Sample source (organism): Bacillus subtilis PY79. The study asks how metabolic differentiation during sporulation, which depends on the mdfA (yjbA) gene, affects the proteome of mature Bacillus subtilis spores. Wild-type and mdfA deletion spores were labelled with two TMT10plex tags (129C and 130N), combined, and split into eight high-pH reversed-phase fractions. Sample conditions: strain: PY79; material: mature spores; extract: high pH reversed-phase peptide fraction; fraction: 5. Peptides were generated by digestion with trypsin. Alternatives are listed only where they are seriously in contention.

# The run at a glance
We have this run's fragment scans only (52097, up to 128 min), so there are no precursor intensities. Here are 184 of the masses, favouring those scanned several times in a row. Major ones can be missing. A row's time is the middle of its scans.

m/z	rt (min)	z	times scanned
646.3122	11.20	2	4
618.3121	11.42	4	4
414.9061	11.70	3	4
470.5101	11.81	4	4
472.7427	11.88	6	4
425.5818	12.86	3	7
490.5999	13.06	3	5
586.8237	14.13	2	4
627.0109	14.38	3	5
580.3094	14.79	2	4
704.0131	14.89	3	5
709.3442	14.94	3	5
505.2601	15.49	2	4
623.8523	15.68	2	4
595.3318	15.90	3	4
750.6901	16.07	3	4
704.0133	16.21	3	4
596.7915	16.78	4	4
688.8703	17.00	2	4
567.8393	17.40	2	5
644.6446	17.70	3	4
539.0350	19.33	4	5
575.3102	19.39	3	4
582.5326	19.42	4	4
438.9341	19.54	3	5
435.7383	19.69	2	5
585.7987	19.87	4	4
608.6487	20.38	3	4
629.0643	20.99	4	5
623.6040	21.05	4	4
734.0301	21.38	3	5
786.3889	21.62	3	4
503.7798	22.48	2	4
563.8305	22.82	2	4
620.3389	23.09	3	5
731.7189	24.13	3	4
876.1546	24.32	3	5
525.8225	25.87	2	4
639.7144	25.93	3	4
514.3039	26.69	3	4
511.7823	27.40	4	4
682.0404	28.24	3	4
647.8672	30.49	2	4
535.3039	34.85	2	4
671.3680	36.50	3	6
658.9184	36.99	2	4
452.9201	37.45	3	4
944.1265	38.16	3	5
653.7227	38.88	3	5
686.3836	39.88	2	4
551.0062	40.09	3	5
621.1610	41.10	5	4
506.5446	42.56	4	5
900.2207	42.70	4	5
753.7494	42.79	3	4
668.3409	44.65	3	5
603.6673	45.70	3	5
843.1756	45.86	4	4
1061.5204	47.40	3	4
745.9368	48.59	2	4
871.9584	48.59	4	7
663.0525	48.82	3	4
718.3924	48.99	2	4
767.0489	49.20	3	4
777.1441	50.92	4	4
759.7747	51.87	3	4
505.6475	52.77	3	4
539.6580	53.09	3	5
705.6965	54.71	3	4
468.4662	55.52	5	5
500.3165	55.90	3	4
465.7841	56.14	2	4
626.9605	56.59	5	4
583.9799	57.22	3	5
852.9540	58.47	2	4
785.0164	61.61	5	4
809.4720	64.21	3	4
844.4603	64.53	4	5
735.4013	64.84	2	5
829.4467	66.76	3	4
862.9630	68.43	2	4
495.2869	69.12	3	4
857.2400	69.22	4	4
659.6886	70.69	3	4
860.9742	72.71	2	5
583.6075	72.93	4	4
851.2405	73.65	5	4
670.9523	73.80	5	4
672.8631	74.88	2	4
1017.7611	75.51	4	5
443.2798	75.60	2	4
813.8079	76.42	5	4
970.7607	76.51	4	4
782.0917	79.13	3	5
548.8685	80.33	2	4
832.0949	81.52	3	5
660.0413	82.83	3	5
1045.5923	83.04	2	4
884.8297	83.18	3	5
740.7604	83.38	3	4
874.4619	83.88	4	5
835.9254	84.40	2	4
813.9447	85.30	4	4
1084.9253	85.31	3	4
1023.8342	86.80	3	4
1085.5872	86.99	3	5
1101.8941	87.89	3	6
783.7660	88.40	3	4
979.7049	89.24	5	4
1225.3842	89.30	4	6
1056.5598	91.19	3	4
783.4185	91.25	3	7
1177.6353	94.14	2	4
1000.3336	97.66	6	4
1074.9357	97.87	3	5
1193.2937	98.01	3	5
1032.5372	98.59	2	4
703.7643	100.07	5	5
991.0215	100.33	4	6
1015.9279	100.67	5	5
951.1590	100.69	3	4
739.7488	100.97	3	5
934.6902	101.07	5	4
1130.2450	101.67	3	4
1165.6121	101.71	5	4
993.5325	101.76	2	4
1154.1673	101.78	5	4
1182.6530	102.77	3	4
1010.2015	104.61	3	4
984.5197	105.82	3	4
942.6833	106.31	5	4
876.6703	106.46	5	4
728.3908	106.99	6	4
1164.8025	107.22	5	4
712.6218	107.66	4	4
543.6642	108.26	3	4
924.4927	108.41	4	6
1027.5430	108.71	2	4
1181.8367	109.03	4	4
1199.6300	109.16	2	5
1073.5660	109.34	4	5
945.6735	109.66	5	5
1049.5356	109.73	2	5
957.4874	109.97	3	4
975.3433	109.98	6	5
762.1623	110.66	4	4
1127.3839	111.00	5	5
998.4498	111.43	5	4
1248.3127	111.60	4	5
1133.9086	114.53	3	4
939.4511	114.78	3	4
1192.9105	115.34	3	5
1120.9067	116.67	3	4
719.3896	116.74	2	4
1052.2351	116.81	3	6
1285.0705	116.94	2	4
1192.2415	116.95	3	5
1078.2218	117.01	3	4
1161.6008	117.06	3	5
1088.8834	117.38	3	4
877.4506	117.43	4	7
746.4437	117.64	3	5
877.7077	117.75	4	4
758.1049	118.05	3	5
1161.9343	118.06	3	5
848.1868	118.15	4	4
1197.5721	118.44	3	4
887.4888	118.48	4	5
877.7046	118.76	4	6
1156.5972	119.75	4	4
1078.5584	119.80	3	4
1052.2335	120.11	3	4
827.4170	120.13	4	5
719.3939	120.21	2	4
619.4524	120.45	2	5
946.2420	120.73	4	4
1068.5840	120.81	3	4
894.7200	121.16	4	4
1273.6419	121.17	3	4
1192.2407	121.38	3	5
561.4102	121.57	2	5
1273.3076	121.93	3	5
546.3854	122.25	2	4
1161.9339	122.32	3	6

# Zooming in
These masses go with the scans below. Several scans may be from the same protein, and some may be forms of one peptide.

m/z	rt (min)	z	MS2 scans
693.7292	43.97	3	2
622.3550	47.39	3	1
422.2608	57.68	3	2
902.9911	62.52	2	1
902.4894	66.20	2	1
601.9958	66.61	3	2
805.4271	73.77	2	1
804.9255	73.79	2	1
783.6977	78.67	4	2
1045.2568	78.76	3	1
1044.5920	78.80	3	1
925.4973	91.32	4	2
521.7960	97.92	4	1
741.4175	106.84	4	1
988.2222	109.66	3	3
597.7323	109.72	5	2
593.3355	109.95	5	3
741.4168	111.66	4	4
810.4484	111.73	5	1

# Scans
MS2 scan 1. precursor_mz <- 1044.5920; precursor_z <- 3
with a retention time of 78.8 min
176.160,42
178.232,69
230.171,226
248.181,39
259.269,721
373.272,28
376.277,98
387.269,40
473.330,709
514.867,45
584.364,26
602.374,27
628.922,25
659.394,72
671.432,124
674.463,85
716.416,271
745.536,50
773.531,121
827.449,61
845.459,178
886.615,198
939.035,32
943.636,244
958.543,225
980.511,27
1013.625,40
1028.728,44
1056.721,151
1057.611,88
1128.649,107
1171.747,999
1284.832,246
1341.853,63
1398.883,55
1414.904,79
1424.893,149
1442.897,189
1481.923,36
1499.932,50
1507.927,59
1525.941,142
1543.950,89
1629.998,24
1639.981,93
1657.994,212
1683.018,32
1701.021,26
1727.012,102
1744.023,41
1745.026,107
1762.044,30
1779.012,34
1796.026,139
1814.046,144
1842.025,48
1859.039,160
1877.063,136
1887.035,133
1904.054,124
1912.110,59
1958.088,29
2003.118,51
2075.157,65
Fragment matches: 230.171 = intact tag; 376.277 = y1; 387.269 = b3^2+; 473.330 = y2; 584.364 = y3-H2O; 602.374 = y3; 659.394 = y4; 671.432 = b9^2+; 674.463 = b2; 716.416 = y5; 745.536 = a3; 773.531 = b3; 827.449 = y6-H2O; 845.459 = y6; 886.615 = b4; 943.636 = b5; 958.543 = y7; 1028.728 = a6; 1056.721 = b6; 1057.611 = y8; 1128.649 = y9; 1171.747 = b7; 1284.832 = b8; 1341.853 = b9; 1414.904 = a10; 1424.893 = b10-H2O; 1442.897 = b10; 1525.941 = b11-H2O; 1543.950 = b11; 1629.998 = a12; 1639.981 = b12-H2O; 1657.994 = b12; 1727.012 = b13-H2O; 1745.026 = b13; 1887.035 = b14-H2O; 2075.157 = b16
Call: [TMT6plex]-SK[TMT6plex]VIGIDLGTTNSC[Carbamidomethyl]VAVLEGGEPK[TMT6plex], confident, 99%
Source protein: Chaperone protein DnaK (dnaK, P17820)

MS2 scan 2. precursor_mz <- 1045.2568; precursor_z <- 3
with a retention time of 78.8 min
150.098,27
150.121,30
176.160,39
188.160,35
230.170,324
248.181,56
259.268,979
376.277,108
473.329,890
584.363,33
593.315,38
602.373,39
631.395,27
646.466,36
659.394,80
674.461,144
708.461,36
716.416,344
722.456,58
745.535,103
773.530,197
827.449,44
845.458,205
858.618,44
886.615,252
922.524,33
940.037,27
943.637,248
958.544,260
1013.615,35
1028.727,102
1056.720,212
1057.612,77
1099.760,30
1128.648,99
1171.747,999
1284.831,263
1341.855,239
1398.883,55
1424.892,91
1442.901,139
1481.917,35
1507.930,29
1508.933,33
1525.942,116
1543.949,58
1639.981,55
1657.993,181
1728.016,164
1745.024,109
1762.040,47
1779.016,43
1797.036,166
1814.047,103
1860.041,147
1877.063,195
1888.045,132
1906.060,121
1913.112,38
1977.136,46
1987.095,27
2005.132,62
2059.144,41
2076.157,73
Fragment matches: 230.170 = intact tag; 376.277 = y1; 473.329 = y2; 584.363 = y3-H2O; 602.373 = y3; 646.466 = a2; 659.394 = y4; 674.461 = b2; 716.416 = y5; 745.535 = a3; 773.530 = b3; 827.449 = y6-H2O; 845.458 = y6; 858.618 = a4; 886.615 = b4; 943.637 = b5; 958.544 = y7; 1028.727 = a6; 1056.720 = b6; 1057.612 = y8; 1128.648 = y9; 1171.747 = b7; 1284.831 = b8; 1341.855 = b9; 1424.892 = b10-H2O; 1442.901 = b10; 1525.942 = b11-H2O; 1543.949 = b11; 1639.981 = b12-H2O; 1657.993 = b12; 1745.024 = b13; 1888.045 = b14-NH3; 1987.095 = b15-NH3
Call: [TMT6plex]-SK[TMT6plex]VIGIDLGTTNSC[Carbamidomethyl]VAVLEGGEPK[TMT6plex] isolated at M+2, confident, 98%
Source protein: Chaperone protein DnaK (dnaK, P17820)

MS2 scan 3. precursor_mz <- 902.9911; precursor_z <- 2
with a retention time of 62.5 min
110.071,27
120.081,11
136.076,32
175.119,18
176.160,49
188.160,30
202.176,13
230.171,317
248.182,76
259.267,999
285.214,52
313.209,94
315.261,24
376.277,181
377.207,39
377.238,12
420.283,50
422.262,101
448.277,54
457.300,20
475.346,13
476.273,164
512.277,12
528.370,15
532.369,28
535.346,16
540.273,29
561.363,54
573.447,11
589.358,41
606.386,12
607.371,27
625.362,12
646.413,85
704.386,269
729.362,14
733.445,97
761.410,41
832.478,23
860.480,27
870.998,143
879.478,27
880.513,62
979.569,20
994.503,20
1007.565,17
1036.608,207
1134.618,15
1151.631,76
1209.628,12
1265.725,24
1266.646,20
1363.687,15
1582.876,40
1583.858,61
Fragment matches: 120.081 = immonium F; 136.076 = immonium Y; 230.171 = intact tag; 376.277 = y1; 377.207 = b1; 475.346 = y2; 476.273 = b2-CH4SO; 512.277 = a2; 532.369 = y3; 540.273 = b2; 589.358 = b3-CH4SO; 625.362 = a3; 646.413 = y5; 704.386 = b4-CH4SO; 733.445 = y6; 761.410 = b5-CH4SO; 860.480 = b6-CH4SO; 880.513 = y7; 1036.608 = y9; 1151.631 = y10
Call: [TMT6plex]-M[Oxidation]YIDGVFSGGGVK[TMT6plex] isolated at M+1, confident, 99%
Source protein: Uncharacterized protein YqhO (yqhO, P54513)

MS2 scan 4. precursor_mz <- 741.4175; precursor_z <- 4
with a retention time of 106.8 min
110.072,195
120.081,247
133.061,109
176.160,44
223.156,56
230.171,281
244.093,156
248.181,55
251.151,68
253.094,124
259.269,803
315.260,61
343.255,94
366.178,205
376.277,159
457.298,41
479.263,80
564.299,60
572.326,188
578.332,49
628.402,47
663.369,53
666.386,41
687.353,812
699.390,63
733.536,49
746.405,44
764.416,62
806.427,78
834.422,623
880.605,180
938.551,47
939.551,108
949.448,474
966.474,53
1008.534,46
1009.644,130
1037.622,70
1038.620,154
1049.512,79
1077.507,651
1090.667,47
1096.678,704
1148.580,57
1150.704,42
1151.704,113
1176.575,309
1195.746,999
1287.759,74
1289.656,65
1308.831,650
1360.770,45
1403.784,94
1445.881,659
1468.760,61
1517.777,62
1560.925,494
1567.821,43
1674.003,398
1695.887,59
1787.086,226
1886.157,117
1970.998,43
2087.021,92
Fragment matches: 110.072 = immonium H; 120.081 = immonium F; 223.156 = int HL-CO; 230.171 = intact tag; 244.093 = int DQ; 251.151 = int HL; 253.094 = int DH; 315.260 = a1; 343.255 = b1; 366.178 = int IDH; 376.277 = y1; 457.298 = b3; 479.263 = int IIDH; 572.326 = b4; 687.353 = b5; 733.536 = y2; 806.427 = a6; 834.422 = b6; 880.605 = y3; 949.448 = b7; 1009.644 = y4; 1049.512 = a8; 1077.507 = b8; 1096.678 = y5; 1148.580 = a9; 1176.575 = b9; 1195.746 = y6; 1289.656 = b10; 1308.831 = y7; 1445.881 = y8; 1517.777 = b12; 1560.925 = y9; 1674.003 = y10; 1787.086 = y11; 1886.157 = y12
Call: [TMT6plex]-LGGDDFDQVIIDHLVSEFK[TMT6plex]K[TMT6plex], confident, 99%
Source protein: Chaperone protein DnaK (dnaK, P17820)
Likely interfering peptide: [TMT6plex]-GYGGVTIDFEQVSAADRDLFTGFLR (4+, m/z 741.63): 564.299 = b4; 663.369 = b5; 764.416 = b6; 1468.760 = y13; 1567.821 = y14; 1695.887 = y15; 2087.021 = y18

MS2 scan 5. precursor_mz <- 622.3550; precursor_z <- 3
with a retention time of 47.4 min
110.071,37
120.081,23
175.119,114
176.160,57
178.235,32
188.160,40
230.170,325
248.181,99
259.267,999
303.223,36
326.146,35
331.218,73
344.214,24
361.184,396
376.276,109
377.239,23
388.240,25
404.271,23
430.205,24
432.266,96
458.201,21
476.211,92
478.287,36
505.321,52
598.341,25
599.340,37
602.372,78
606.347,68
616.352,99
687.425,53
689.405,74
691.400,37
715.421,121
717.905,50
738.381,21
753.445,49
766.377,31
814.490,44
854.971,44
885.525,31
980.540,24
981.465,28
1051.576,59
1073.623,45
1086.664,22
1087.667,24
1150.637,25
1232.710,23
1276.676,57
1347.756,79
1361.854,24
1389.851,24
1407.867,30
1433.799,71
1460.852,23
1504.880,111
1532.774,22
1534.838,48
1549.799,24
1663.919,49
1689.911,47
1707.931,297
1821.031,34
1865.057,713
Fragment matches: 120.081 = immonium F; 175.119 = y1; 230.170 = intact tag; 303.223 = a1; 331.218 = b1; 361.184 = y3; 404.271 = a2; 432.266 = b2; 458.201 = y4-H2O; 476.211 = y4; 598.341 = b4-H2O; 616.352 = b4; 687.425 = a5; 691.400 = int AFK[TMT6plex]D; 715.421 = b5; 814.490 = b6; 885.525 = b7; 980.540 = y6; 1051.576 = y7; 1150.637 = y8; 1361.854 = a9; 1389.851 = b9; 1433.799 = y11; 1504.880 = b10; 1534.838 = y12; 1865.057 = prec
Call: [TMT6plex]-TTPSVVAFK[TMT6plex]DGER, confident, 99%
Source protein: Chaperone protein DnaK (dnaK, P17820) (or a close relative)

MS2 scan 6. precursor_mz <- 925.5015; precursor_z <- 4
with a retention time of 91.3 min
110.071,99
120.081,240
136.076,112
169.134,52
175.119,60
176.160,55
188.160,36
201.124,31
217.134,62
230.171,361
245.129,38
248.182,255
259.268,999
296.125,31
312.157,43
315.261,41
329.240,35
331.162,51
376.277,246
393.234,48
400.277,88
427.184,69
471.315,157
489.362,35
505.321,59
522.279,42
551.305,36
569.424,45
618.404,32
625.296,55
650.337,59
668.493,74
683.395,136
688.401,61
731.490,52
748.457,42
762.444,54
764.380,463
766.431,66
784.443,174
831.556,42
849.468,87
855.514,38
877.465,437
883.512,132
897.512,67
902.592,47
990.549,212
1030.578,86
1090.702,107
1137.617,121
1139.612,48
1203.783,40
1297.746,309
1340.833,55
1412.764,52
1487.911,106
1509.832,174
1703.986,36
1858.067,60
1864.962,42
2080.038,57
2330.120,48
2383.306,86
Fragment matches: 110.071 = immonium H; 120.081 = immonium F; 136.076 = immonium Y; 230.171 = intact tag; 312.157 = int PVD; 376.277 = y1; 393.234 = b1; 427.184 = int PVDD; 522.279 = b2; 650.337 = b3; 764.380 = b4; 849.468 = a5; 877.465 = b5; 990.549 = b6; 1090.702 = y5; 1137.617 = b7; 1203.783 = y6; 1340.833 = y7; 1487.911 = y8; 1703.986 = y10; 1858.067 = y12-CH4SO; 2383.306 = y17-CH4SO
Call: [TMT6plex]-YEQNIIFLPVDDVM[Oxidation]ATDFHLTQQK[TMT6plex]K[TMT6plex] isolated at M+2, confident, 98%
Source protein: Uncharacterized protein YqhO (yqhO, P54513)

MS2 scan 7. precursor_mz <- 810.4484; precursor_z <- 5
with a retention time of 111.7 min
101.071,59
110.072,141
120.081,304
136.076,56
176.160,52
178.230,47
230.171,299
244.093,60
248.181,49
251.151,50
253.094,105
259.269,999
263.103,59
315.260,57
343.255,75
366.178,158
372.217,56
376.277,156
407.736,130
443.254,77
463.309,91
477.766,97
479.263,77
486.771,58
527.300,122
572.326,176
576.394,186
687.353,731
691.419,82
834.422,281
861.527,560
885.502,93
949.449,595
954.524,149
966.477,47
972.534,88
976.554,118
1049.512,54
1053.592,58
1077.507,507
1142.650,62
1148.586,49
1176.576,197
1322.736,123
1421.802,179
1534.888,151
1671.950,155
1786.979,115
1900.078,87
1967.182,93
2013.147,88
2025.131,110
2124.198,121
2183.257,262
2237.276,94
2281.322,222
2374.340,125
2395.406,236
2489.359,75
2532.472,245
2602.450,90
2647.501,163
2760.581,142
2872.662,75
Against scan 4, the neutral mass is about 1085.56 Da heavier. The peaks in common include scan 4's b1, b4, b5, b6, b7, b8, b9 and y1. Shifted by that mass: that scan's y11 to 2872.662 (y19 here).
Fragment matches: 101.071 = immonium Q; 110.072 = immonium H; 120.081 = immonium F; 230.171 = intact tag; 244.093 = int DQ; 251.151 = int HL; 253.094 = int DH; 263.103 = int DF; 315.260 = a1; 343.255 = b1; 366.178 = int IDH; 376.277 = y1; 463.309 = y2; 479.263 = int IIDH; 572.326 = b4; 576.394 = y3; 687.353 = b5; 691.419 = y4; 834.422 = b6; 861.527 = y6; 949.449 = b7; 1049.512 = a8; 1077.507 = b8; 1148.586 = a9; 1176.576 = b9; 2872.662 = y19
Call: [TMT6plex]-LGGDDFDQVIIDHLVSEFK[TMT6plex]K[TMT6plex]ENGIDLSK[TMT6plex], fairly confident, 90%
Source protein: Chaperone protein DnaK (dnaK, P17820)

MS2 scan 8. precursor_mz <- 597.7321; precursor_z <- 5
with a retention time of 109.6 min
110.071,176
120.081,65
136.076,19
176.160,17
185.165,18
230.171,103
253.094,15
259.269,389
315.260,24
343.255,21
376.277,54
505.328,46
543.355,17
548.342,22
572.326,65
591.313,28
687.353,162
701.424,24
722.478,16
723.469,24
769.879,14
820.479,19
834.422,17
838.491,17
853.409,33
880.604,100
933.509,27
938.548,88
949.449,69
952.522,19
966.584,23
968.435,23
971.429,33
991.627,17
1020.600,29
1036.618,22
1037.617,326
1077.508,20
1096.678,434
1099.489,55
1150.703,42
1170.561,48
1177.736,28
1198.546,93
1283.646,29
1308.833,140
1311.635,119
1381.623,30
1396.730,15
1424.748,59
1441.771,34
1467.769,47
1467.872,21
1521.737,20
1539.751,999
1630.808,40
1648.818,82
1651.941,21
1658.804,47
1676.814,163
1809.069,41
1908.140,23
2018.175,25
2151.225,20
Fragment matches: no ion series assigned
Call: unassigned

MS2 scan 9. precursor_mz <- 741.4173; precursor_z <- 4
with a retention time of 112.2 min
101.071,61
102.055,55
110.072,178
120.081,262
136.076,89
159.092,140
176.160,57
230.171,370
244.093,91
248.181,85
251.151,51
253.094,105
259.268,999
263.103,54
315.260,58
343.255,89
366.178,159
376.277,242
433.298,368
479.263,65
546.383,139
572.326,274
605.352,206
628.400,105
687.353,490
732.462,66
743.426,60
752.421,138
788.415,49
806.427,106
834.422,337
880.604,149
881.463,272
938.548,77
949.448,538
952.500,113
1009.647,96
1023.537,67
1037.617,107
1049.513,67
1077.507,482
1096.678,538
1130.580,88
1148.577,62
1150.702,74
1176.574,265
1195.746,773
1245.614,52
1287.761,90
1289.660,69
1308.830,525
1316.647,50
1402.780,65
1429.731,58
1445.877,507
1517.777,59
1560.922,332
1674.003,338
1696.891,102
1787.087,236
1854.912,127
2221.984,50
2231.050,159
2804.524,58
The same precursor as scan 4, but 5 min later. The peaks in common include that scan's y3, y4, y5, y6, y7, y9, y10 and y11.
Fragment matches: 101.071 = immonium Q; 102.055 = immonium E; 110.072 = immonium H; 120.081 = immonium F; 230.171 = intact tag; 244.093 = int DQ; 251.151 = int HL; 253.094 = int DH; 263.103 = int DF; 315.260 = a1; 343.255 = b1; 366.178 = int IDH; 376.277 = y1; 479.263 = int IIDH; 572.326 = b4; 687.353 = b5; 806.427 = a6; 834.422 = b6; 880.604 = y3; 949.448 = b7; 1009.647 = y4; 1049.513 = a8; 1077.507 = b8; 1096.678 = y5; 1148.577 = a9; 1176.574 = b9; 1195.746 = y6; 1289.660 = b10; 1308.830 = y7; 1517.777 = b12; 1560.922 = y9; 1674.003 = y10; 1787.087 = y11
Call: [TMT6plex]-LGGDDFDQVIIDHLVSEFK[TMT6plex]K[TMT6plex], confident, 99%
Source protein: Chaperone protein DnaK (dnaK, P17820)

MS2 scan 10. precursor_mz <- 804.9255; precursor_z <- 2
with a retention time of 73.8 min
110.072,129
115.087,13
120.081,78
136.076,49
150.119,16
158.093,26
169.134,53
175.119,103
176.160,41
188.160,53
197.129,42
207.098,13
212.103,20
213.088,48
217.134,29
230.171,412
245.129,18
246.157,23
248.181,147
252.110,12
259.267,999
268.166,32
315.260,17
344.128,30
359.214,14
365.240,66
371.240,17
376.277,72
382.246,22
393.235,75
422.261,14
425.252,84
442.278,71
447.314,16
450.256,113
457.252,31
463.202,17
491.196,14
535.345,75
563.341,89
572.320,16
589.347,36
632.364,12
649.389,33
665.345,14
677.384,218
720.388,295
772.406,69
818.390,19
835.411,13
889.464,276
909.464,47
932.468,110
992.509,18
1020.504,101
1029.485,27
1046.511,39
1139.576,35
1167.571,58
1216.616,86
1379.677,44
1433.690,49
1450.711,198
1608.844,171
Fragment matches: 120.081 = immonium F; 136.076 = immonium Y; 158.093 = y1-NH3; 169.134 = int PV-CO; 175.119 = y1; 197.129 = int PV; 212.103 = int NP; 213.088 = int PD; 217.134 = int FP-CO; 230.171 = intact tag; 245.129 = int FP; 246.157 = y2; 268.166 = int PVA; 344.128 = int PDM; 365.240 = a1; 393.235 = b1; 422.261 = a2; 425.252 = y4-NH3; 442.278 = y4; 450.256 = b2; 491.196 = int PDMF; 535.345 = a3; 563.341 = b3; 572.320 = y5-NH3; 589.347 = y5; 649.389 = a4; 677.384 = b4; 720.388 = y6; 818.390 = y7-NH3; 835.411 = y7; 889.464 = b6; 932.468 = y8; 992.509 = a7; 1020.504 = b7; 1029.485 = y9-NH3; 1046.511 = y9; 1139.576 = a8; 1167.571 = b8; 1216.616 = y11; 1608.844 = prec
Call: [TMT6plex]-YGLNPDMFPVAR, confident, 99%
Source protein: Uncharacterized protein YqhO (yqhO, P54513)

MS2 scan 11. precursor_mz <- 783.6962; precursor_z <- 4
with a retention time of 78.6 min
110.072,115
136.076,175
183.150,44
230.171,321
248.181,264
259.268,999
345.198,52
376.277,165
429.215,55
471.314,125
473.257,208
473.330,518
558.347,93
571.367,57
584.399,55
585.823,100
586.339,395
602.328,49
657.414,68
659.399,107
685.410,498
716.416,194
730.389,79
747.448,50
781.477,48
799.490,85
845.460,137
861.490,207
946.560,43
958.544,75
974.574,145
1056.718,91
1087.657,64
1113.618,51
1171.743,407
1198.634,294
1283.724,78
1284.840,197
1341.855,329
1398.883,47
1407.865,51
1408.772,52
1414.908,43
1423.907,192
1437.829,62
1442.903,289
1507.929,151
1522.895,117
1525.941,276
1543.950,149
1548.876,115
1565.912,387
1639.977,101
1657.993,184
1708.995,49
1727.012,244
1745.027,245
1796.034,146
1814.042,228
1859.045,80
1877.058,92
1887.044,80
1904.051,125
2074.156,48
Same neutral mass as scan 1, at another charge and at about the same time. Shared peaks include scan 1's b12, b13, y1, y2, y4, y5, y6 and y7.
Fragment matches: 230.171 = intact tag; 376.277 = y1; 473.330 = y2; 659.399 = y4; 716.416 = y5; 845.460 = y6; 958.544 = y7; 1056.718 = b6; 1171.743 = b7; 1284.840 = b8; 1341.855 = b9; 1414.908 = a10; 1442.903 = b10; 1525.941 = b11-H2O; 1543.950 = b11; 1639.977 = b12-H2O; 1657.993 = b12; 1727.012 = b13-H2O; 1745.027 = b13; 1887.044 = b14-H2O
Call: [TMT6plex]-SK[TMT6plex]VIGIDLGTTNSC[Carbamidomethyl]VAVLEGGEPK[TMT6plex], confident, 99%
Source protein: Chaperone protein DnaK (dnaK, P17820)

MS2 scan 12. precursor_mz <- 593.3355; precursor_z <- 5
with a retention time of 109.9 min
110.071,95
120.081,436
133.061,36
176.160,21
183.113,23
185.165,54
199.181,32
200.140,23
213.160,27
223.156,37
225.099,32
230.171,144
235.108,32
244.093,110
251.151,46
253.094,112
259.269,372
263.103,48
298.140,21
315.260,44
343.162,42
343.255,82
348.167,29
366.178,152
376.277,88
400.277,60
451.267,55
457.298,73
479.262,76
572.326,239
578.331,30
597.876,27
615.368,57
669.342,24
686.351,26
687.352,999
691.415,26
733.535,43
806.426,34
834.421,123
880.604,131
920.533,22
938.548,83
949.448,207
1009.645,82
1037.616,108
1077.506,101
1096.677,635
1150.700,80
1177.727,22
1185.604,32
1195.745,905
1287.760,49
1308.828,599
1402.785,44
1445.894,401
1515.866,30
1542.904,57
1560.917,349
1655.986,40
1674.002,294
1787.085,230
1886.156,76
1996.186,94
Same neutral mass as scan 4, at another charge, but 3 min later. The peaks in common include scan 4's y5, y6, y7, y8, y9, y10, y11 and y12.
Fragment matches: 110.071 = immonium H; 120.081 = immonium F; 185.165 = int VI-CO; 213.160 = int VI; 223.156 = int HL-CO; 225.099 = int DH-CO; 230.171 = intact tag; 235.108 = int DF-CO; 244.093 = int DQ; 251.151 = int HL; 253.094 = int DH; 263.103 = int DF; 315.260 = a1; 343.162 = int DQV; 343.255 = b1; 366.178 = int IDH; 376.277 = y1; 400.277 = b2; 457.298 = b3; 479.262 = int IIDH; 572.326 = b4; 669.342 = b5-H2O; 687.352 = b5; 733.535 = y2; 806.426 = a6; 834.421 = b6; 880.604 = y3; 949.448 = b7; 1009.645 = y4; 1077.506 = b8; 1096.677 = y5; 1177.727 = y6-H2O; 1195.745 = y6; 1308.828 = y7; 1445.894 = y8; 1542.904 = y9-H2O; 1560.917 = y9; 1655.986 = y10-H2O; 1674.002 = y10; 1787.085 = y11; 1886.156 = y12; 1996.186 = y13-H2O
Call: [TMT6plex]-LGGDDFDQVIIDHLVSEFK[TMT6plex]K[TMT6plex], confident, 99%
Source protein: Chaperone protein DnaK (dnaK, P17820)

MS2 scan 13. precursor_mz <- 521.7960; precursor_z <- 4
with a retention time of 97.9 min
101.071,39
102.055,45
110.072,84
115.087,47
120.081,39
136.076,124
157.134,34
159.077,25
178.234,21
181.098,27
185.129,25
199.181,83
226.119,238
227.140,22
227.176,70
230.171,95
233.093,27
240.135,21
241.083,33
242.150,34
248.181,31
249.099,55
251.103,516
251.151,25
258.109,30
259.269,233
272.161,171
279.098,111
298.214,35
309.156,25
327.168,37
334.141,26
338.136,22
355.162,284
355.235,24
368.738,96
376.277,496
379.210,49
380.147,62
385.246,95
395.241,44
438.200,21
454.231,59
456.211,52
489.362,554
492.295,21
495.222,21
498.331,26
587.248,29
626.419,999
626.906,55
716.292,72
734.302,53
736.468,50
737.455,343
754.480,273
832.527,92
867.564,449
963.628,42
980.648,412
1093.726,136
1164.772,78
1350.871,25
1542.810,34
Fragment matches: 101.071 = immonium Q; 102.055 = immonium E; 110.072 = immonium H; 136.076 = immonium Y; 157.134 = int AI-CO; 159.077 = int SA; 185.129 = int AI; 199.181 = int II-CO; 226.119 = int PQ; 227.176 = int II; 230.171 = intact tag; 242.150 = int LQ; 251.103 = a2; 251.151 = int HL; 258.109 = int QE; 272.161 = int SAI; 279.098 = b2; 298.214 = int AII; 309.156 = int TPQ-H2O; 327.168 = int TPQ; 355.162 = int PQE; 355.235 = int ILQ; 376.277 = y1; 379.210 = int LQH; 380.147 = b3; 385.246 = int SAII; 454.231 = int PQEV; 456.211 = int TPQE; 489.362 = y2; 492.295 = int ILQH; 587.248 = b5-H2O; 626.419 = y3; 716.292 = b6-H2O; 734.302 = b6; 736.468 = y4-H2O; 737.455 = y4-NH3; 754.480 = y4; 867.564 = y5; 963.628 = y6-NH3; 980.648 = y6; 1093.726 = y7; 1164.772 = y8; 1350.871 = y10
Call: DYTPQEVSAIILQHLK[TMT6plex], confident, 99%
Source protein: Chaperone protein DnaK (dnaK, P17820)

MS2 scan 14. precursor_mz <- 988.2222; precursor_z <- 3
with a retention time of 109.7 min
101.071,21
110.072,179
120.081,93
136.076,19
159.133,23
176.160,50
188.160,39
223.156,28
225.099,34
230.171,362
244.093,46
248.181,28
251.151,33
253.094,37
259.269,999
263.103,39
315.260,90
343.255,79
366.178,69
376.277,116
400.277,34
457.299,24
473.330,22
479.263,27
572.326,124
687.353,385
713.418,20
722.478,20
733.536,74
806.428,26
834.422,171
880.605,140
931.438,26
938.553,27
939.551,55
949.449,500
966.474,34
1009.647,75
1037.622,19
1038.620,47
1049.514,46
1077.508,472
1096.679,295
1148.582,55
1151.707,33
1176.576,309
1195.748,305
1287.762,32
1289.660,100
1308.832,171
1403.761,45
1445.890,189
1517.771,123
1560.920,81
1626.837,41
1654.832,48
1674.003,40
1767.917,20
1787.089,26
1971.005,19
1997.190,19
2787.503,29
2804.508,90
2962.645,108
The same neutral mass as scan 12, in a different charge state and at about the same time. The peaks in common include scan 12's y4, y5, y6, y7, y8, y9, y10 and y11.
Fragment matches: 101.071 = immonium Q; 110.072 = immonium H; 120.081 = immonium F; 223.156 = int HL-CO; 225.099 = int DH-CO; 230.171 = intact tag; 244.093 = int DQ; 251.151 = int HL; 253.094 = int DH; 263.103 = int DF; 315.260 = a1; 343.255 = b1; 366.178 = int IDH; 376.277 = y1; 400.277 = b2; 457.299 = b3; 479.263 = int IIDH; 572.326 = b4; 687.353 = b5; 733.536 = y2; 806.428 = a6; 834.422 = b6; 880.605 = y3; 931.438 = b7-H2O; 949.449 = b7; 1009.647 = y4; 1049.514 = a8; 1077.508 = b8; 1096.679 = y5; 1148.582 = a9; 1176.576 = b9; 1195.748 = y6; 1289.660 = b10; 1308.832 = y7; 1445.890 = y8; 1517.771 = b12; 1560.920 = y9; 1626.837 = a13; 1654.832 = b13; 1674.003 = y10; 1767.917 = b14; 1787.089 = y11; 1997.190 = y13-NH3; 2962.645 = prec
Call: [TMT6plex]-LGGDDFDQVIIDHLVSEFK[TMT6plex]K[TMT6plex], confident, 99%
Source protein: Chaperone protein DnaK (dnaK, P17820)

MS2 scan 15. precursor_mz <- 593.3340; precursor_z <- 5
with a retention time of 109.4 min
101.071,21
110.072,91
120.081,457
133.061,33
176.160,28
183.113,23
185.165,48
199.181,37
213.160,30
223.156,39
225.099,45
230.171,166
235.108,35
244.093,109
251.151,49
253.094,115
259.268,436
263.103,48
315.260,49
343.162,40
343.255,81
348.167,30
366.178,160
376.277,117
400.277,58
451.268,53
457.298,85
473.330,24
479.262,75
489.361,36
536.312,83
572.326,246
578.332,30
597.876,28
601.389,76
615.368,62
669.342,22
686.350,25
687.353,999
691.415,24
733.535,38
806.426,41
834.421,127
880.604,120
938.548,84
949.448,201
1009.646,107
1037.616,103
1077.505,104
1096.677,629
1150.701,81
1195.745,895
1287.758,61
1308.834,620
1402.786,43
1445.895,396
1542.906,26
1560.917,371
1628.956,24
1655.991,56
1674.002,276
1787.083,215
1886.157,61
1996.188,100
The same neutral mass as scan 9, in a different charge state, but 3 min earlier. Recurring here: scan 9's y3, y4, y5, y6, y7, y9, y10 and y11.
Fragment matches: 101.071 = immonium Q; 110.072 = immonium H; 120.081 = immonium F; 185.165 = int VI-CO; 213.160 = int VI; 223.156 = int HL-CO; 225.099 = int DH-CO; 230.171 = intact tag; 235.108 = int DF-CO; 244.093 = int DQ; 251.151 = int HL; 253.094 = int DH; 263.103 = int DF; 315.260 = a1; 343.162 = int DQV; 343.255 = b1; 366.178 = int IDH; 376.277 = y1; 400.277 = b2; 457.298 = b3; 479.262 = int IIDH; 572.326 = b4; 669.342 = b5-H2O; 687.353 = b5; 733.535 = y2; 806.426 = a6; 834.421 = b6; 880.604 = y3; 949.448 = b7; 1009.646 = y4; 1077.505 = b8; 1096.677 = y5; 1195.745 = y6; 1308.834 = y7; 1445.895 = y8; 1542.906 = y9-H2O; 1560.917 = y9; 1655.991 = y10-H2O; 1674.002 = y10; 1787.083 = y11; 1886.157 = y12; 1996.188 = y13-H2O
Call: [TMT6plex]-LGGDDFDQVIIDHLVSEFK[TMT6plex]K[TMT6plex], confident, 99%
Source protein: Chaperone protein DnaK (dnaK, P17820)

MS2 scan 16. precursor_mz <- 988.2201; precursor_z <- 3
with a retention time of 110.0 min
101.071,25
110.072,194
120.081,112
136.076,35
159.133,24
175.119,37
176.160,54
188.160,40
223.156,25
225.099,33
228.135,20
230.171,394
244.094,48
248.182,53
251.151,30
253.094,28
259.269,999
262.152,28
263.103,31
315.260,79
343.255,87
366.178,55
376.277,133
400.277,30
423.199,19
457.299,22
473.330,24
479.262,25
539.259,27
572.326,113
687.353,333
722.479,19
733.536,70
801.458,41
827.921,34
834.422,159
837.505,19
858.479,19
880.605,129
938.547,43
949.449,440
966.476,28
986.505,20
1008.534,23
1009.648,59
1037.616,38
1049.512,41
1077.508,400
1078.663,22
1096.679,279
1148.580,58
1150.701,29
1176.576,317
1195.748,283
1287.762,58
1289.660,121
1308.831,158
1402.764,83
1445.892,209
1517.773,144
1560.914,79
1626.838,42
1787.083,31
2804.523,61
The same neutral mass as scan 9, at another charge, but 2 min earlier. Recurring here: that scan's y1, y3, y4, y5, y6, y7, y9 and y11.
Fragment matches: 101.071 = immonium Q; 110.072 = immonium H; 120.081 = immonium F; 223.156 = int HL-CO; 225.099 = int DH-CO; 228.135 = int QV; 230.171 = intact tag; 244.094 = int DQ; 251.151 = int HL; 253.094 = int DH; 263.103 = int DF; 315.260 = a1; 343.255 = b1; 366.178 = int IDH; 376.277 = y1; 400.277 = b2; 457.299 = b3; 479.262 = int IIDH; 572.326 = b4; 687.353 = b5; 733.536 = y2; 827.921 = b13^2+; 834.422 = b6; 837.505 = y10^2+; 880.605 = y3; 949.449 = b7; 1009.648 = y4; 1049.512 = a8; 1077.508 = b8; 1078.663 = y5-H2O; 1096.679 = y5; 1148.580 = a9; 1176.576 = b9; 1195.748 = y6; 1289.660 = b10; 1308.831 = y7; 1445.892 = y8; 1517.773 = b12; 1560.914 = y9; 1787.083 = y11
Call: [TMT6plex]-LGGDDFDQVIIDHLVSEFK[TMT6plex]K[TMT6plex], confident, 99%
Source protein: Chaperone protein DnaK (dnaK, P17820)

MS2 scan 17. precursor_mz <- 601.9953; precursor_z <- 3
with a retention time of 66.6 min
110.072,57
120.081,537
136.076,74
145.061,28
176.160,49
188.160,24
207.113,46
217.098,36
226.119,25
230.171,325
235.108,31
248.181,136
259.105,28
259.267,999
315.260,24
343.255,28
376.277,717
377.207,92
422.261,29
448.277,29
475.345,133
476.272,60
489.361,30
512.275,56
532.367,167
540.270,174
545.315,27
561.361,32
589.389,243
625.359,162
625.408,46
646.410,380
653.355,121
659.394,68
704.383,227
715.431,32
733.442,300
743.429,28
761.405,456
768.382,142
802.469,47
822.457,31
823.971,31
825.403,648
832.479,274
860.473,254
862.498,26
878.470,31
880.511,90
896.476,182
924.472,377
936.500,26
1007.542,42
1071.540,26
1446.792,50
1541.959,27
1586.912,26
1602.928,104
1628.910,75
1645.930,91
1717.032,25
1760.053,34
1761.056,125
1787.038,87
Fragment matches: 120.081 = immonium F; 136.076 = immonium Y; 145.061 = int SG; 207.113 = int FS-CO; 217.098 = int FS-H2O; 230.171 = intact tag; 235.108 = int FS; 259.105 = int SGGG; 376.277 = y1; 377.207 = b1; 475.345 = y2; 476.272 = b2-CH4SO; 512.275 = a2; 532.367 = y3; 540.270 = b2; 589.389 = y4; 625.359 = a3; 646.410 = y5; 653.355 = b3; 704.383 = b4-CH4SO; 715.431 = y6-H2O; 733.442 = y6; 761.405 = b5-CH4SO; 768.382 = b4; 825.403 = b5; 860.473 = b6-CH4SO; 862.498 = y7-H2O; 880.511 = y7; 896.476 = a6; 924.472 = b6; 1007.542 = b7-CH4SO; 1071.540 = b7
Call: [TMT6plex]-M[Oxidation]YIDGVFSGGGVK[TMT6plex], confident, 99%
Source protein: Uncharacterized protein YqhO (yqhO, P54513)

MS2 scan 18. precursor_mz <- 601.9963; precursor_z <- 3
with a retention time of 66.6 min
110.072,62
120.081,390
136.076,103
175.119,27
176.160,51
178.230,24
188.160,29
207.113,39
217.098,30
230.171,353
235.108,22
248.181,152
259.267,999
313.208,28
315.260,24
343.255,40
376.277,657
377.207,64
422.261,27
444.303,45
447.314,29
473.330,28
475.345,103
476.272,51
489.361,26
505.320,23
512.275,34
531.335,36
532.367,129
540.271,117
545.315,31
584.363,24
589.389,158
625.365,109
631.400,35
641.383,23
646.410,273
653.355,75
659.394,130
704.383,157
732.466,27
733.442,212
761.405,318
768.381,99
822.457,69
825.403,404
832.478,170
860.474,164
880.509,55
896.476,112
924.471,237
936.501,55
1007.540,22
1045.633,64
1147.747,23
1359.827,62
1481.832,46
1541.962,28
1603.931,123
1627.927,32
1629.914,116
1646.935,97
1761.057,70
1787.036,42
The same precursor as scan 17 and at about the same time. Recurring here: scan 17's b6, y1, y2, y3, y4, y5, y6 and y7.
Fragment matches: 120.081 = immonium F; 136.076 = immonium Y; 207.113 = int FS-CO; 217.098 = int FS-H2O; 230.171 = intact tag; 235.108 = int FS; 376.277 = y1; 377.207 = b1; 475.345 = y2; 476.272 = b2-CH4SO; 512.275 = a2; 532.367 = y3; 540.271 = b2; 589.389 = y4; 625.365 = a3; 646.410 = y5; 653.355 = b3; 704.383 = b4-CH4SO; 733.442 = y6; 761.405 = b5-CH4SO; 768.381 = b4; 825.403 = b5; 860.474 = b6-CH4SO; 880.509 = y7; 896.476 = a6; 924.471 = b6; 1007.540 = b7-CH4SO
Call: [TMT6plex]-M[Oxidation]YIDGVFSGGGVK[TMT6plex], confident, 99%
Source protein: Uncharacterized protein YqhO (yqhO, P54513)

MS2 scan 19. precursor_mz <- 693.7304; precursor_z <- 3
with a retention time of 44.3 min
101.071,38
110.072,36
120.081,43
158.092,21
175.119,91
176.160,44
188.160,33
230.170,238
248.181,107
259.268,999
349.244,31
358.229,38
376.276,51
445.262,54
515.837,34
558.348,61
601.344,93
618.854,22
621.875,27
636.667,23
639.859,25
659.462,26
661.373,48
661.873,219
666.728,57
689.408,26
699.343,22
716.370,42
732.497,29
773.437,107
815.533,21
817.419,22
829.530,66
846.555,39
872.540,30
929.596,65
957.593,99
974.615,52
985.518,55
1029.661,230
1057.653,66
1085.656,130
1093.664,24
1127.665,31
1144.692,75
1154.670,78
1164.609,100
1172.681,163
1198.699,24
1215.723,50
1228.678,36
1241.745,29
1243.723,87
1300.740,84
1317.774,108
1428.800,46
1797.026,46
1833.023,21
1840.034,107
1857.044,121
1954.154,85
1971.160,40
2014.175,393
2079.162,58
Fragment matches: 101.071 = immonium Q; 158.092 = y1-NH3; 175.119 = y1; 230.170 = intact tag; 358.229 = b1; 445.262 = b2; 558.348 = b3; 732.497 = y4; 773.437 = b5; 815.533 = y5-CH4SO; 985.518 = b7; 1029.661 = y7-CH4SO; 1093.664 = y7; 1144.692 = y8-CH4SO; 1241.745 = y9-CH4SO
Call: [TMT6plex]-QSITNPN[Deamidated]TIM[Oxidation]SIK[TMT6plex]R isolated at M+1, leaning, 65%
Source protein: Chaperone protein DnaK (dnaK, P17820), if the peptide is right

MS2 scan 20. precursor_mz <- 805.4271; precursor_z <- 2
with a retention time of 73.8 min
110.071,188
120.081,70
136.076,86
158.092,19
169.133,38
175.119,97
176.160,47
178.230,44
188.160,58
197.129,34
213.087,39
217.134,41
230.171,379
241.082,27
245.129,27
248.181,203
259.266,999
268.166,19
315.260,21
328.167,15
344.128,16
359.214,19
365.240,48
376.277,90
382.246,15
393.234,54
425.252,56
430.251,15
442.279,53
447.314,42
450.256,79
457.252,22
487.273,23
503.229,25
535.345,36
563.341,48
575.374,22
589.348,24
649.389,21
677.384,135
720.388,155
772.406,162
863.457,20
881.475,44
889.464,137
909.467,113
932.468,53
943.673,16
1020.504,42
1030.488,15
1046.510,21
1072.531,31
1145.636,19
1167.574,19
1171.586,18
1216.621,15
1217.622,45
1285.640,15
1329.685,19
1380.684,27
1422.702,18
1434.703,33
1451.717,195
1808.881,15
Fragment matches: 120.081 = immonium F; 136.076 = immonium Y; 158.092 = y1-NH3; 175.119 = y1; 230.171 = intact tag; 268.166 = int PVA; 344.128 = int PDM; 365.240 = a1; 393.234 = b1; 425.252 = y4-NH3; 442.279 = y4; 450.256 = b2; 535.345 = a3; 563.341 = b3; 589.348 = y5; 649.389 = a4; 677.384 = b4; 720.388 = y6; 889.464 = b6; 932.468 = y8; 1020.504 = b7; 1046.510 = y9; 1167.574 = b8; 1216.621 = y11; 1217.622 = y11 M+1
Call: [TMT6plex]-YGLNPDMFPVAR isolated at M+1, confident, 99%
Source protein: Uncharacterized protein YqhO (yqhO, P54513)

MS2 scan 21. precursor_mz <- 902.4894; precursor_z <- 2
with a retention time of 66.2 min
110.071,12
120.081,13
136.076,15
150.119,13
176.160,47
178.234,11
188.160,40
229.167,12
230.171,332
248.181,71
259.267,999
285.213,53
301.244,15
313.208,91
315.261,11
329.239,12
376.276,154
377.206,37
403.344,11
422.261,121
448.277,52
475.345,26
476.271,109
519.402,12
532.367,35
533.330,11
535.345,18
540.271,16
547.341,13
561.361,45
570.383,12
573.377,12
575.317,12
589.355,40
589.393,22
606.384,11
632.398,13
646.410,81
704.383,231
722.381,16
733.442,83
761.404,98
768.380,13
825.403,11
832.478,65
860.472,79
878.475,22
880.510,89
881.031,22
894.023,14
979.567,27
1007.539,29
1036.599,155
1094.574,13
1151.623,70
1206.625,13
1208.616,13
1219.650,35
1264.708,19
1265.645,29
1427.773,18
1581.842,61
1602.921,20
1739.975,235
Same neutral mass as scan 17, at another charge and at about the same time. Shared peaks include scan 17's b5, y1, y2, y3, y4, y5, y6 and y7.
Fragment matches: 120.081 = immonium F; 136.076 = immonium Y; 230.171 = intact tag; 376.276 = y1; 377.206 = b1; 475.345 = y2; 476.271 = b2-CH4SO; 532.367 = y3; 540.271 = b2; 589.355 = b3-CH4SO; 589.393 = y4; 646.410 = y5; 704.383 = b4-CH4SO; 733.442 = y6; 761.404 = b5-CH4SO; 768.380 = b4; 825.403 = b5; 860.472 = b6-CH4SO; 880.510 = y7; 1007.539 = b7-CH4SO; 1036.599 = y9; 1094.574 = b8-CH4SO; 1151.623 = y10; 1208.616 = b10-CH4SO; 1264.708 = y11; 1265.645 = b11-CH4SO; 1427.773 = y12
Call: [TMT6plex]-M[Oxidation]YIDGVFSGGGVK[TMT6plex], confident, 99%
Source protein: Uncharacterized protein YqhO (yqhO, P54513)

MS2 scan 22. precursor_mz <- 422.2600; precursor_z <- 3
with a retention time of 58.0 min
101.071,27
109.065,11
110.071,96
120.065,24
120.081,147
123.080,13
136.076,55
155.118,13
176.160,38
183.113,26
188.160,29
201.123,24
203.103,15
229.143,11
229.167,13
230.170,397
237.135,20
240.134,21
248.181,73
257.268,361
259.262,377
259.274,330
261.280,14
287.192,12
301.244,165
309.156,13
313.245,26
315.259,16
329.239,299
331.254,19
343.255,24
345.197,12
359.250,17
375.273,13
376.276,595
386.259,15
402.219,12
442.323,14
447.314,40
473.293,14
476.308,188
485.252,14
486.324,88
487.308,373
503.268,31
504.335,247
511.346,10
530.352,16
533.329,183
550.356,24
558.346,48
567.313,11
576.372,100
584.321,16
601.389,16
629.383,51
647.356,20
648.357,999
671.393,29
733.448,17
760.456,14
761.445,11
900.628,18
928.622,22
Fragment matches: 101.071 = immonium Q; 120.081 = immonium F; 230.170 = intact tag; 301.244 = a1; 329.239 = b1; 359.250 = y1-NH3; 376.276 = y1; 476.308 = b2; 486.324 = y2-H2O; 487.308 = y2-NH3; 504.335 = y2; 533.329 = b3; 648.357 = b4; 733.448 = a5; 761.445 = b5
Call: [TMT6plex]-VFGDLQK[TMT6plex], confident, 98%
Source protein: Uncharacterized protein YqhO (yqhO, P54513)

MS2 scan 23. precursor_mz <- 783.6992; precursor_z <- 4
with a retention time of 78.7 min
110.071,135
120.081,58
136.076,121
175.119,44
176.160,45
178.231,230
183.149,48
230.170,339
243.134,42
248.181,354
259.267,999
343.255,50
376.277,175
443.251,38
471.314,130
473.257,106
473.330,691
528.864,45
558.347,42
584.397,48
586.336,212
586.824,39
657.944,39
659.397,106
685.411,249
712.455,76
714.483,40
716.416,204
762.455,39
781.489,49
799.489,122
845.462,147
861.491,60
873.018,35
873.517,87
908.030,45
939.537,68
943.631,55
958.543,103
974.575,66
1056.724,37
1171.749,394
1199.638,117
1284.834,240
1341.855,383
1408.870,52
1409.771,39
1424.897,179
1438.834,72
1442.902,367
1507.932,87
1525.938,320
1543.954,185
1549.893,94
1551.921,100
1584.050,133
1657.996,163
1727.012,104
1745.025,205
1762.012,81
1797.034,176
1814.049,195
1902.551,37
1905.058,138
Same precursor as scan 11 and at about the same time. The peaks in common include that scan's b12, b13, y1, y2, y4, y5, y6 and y7.
Fragment matches: 230.170 = intact tag; 243.134 = int LE; 376.277 = y1; 473.330 = y2; 528.864 = b6^2+; 659.397 = y4; 716.416 = y5; 845.462 = y6; 873.018 = b13^2+; 943.631 = b5; 958.543 = y7; 1056.724 = b6; 1171.749 = b7; 1284.834 = b8; 1341.855 = b9; 1424.897 = b10-H2O; 1442.902 = b10; 1525.938 = b11-H2O; 1543.954 = b11; 1657.996 = b12; 1727.012 = b13-H2O; 1745.025 = b13; 1905.058 = b14
Call: [TMT6plex]-SK[TMT6plex]VIGIDLGTTNSC[Carbamidomethyl]VAVLEGGEPK[TMT6plex], confident, 99%
Source protein: Chaperone protein DnaK (dnaK, P17820)

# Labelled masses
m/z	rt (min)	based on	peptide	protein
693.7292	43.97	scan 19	[TMT6plex]-QSITNPN[Deamidated]TIM[Oxidation]SIK[TMT6plex]R isolated at M+1 (uncertain)	dnaK, if the peptide is right
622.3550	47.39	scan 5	[TMT6plex]-TTPSVVAFK[TMT6plex]DGER	dnaK (or a close relative)
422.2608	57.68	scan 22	[TMT6plex]-VFGDLQK[TMT6plex]	yqhO
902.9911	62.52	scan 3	[TMT6plex]-M[Oxidation]YIDGVFSGGGVK[TMT6plex] isolated at M+1	yqhO
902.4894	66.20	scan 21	[TMT6plex]-M[Oxidation]YIDGVFSGGGVK[TMT6plex]	yqhO
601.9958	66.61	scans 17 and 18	[TMT6plex]-M[Oxidation]YIDGVFSGGGVK[TMT6plex]	yqhO
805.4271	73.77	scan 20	[TMT6plex]-YGLNPDMFPVAR isolated at M+1	yqhO
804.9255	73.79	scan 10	[TMT6plex]-YGLNPDMFPVAR	yqhO
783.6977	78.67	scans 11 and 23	[TMT6plex]-SK[TMT6plex]VIGIDLGTTNSC[Carbamidomethyl]VAVLEGGEPK[TMT6plex]	dnaK
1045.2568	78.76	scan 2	[TMT6plex]-SK[TMT6plex]VIGIDLGTTNSC[Carbamidomethyl]VAVLEGGEPK[TMT6plex] isolated at M+2	dnaK
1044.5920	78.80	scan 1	[TMT6plex]-SK[TMT6plex]VIGIDLGTTNSC[Carbamidomethyl]VAVLEGGEPK[TMT6plex]	dnaK
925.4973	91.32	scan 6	[TMT6plex]-YEQNIIFLPVDDVM[Oxidation]ATDFHLTQQK[TMT6plex]K[TMT6plex] isolated at M+2	yqhO
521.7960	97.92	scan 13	DYTPQEVSAIILQHLK[TMT6plex]	dnaK
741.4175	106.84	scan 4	[TMT6plex]-LGGDDFDQVIIDHLVSEFK[TMT6plex]K[TMT6plex]	dnaK
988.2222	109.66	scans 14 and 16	[TMT6plex]-LGGDDFDQVIIDHLVSEFK[TMT6plex]K[TMT6plex]	dnaK
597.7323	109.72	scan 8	not assigned	-
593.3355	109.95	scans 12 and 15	[TMT6plex]-LGGDDFDQVIIDHLVSEFK[TMT6plex]K[TMT6plex]	dnaK
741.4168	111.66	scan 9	[TMT6plex]-LGGDDFDQVIIDHLVSEFK[TMT6plex]K[TMT6plex]	dnaK
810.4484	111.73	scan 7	[TMT6plex]-LGGDDFDQVIIDHLVSEFK[TMT6plex]K[TMT6plex]ENGIDLSK[TMT6plex]	dnaK

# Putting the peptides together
- Scans 1, 2, 4, 5, 7, 9, 11, 12, 13, 14, 15, 16 and 23: 5 peptides of Chaperone protein DnaK (dnaK, P17820). These scans cover residues 2-25, 35-47, 83-98 and 197-224 of its 611 residues. 1 of the peptides could also come from a close relative. Scan 19 may belong here too.
- Scans 3, 6, 10, 17, 18, 20, 21 and 22: 4 peptides of Uncharacterized protein YqhO (yqhO, P54513). These scans cover residues 1-13, 113-119, 144-155 and 247-271 of its 291 residues.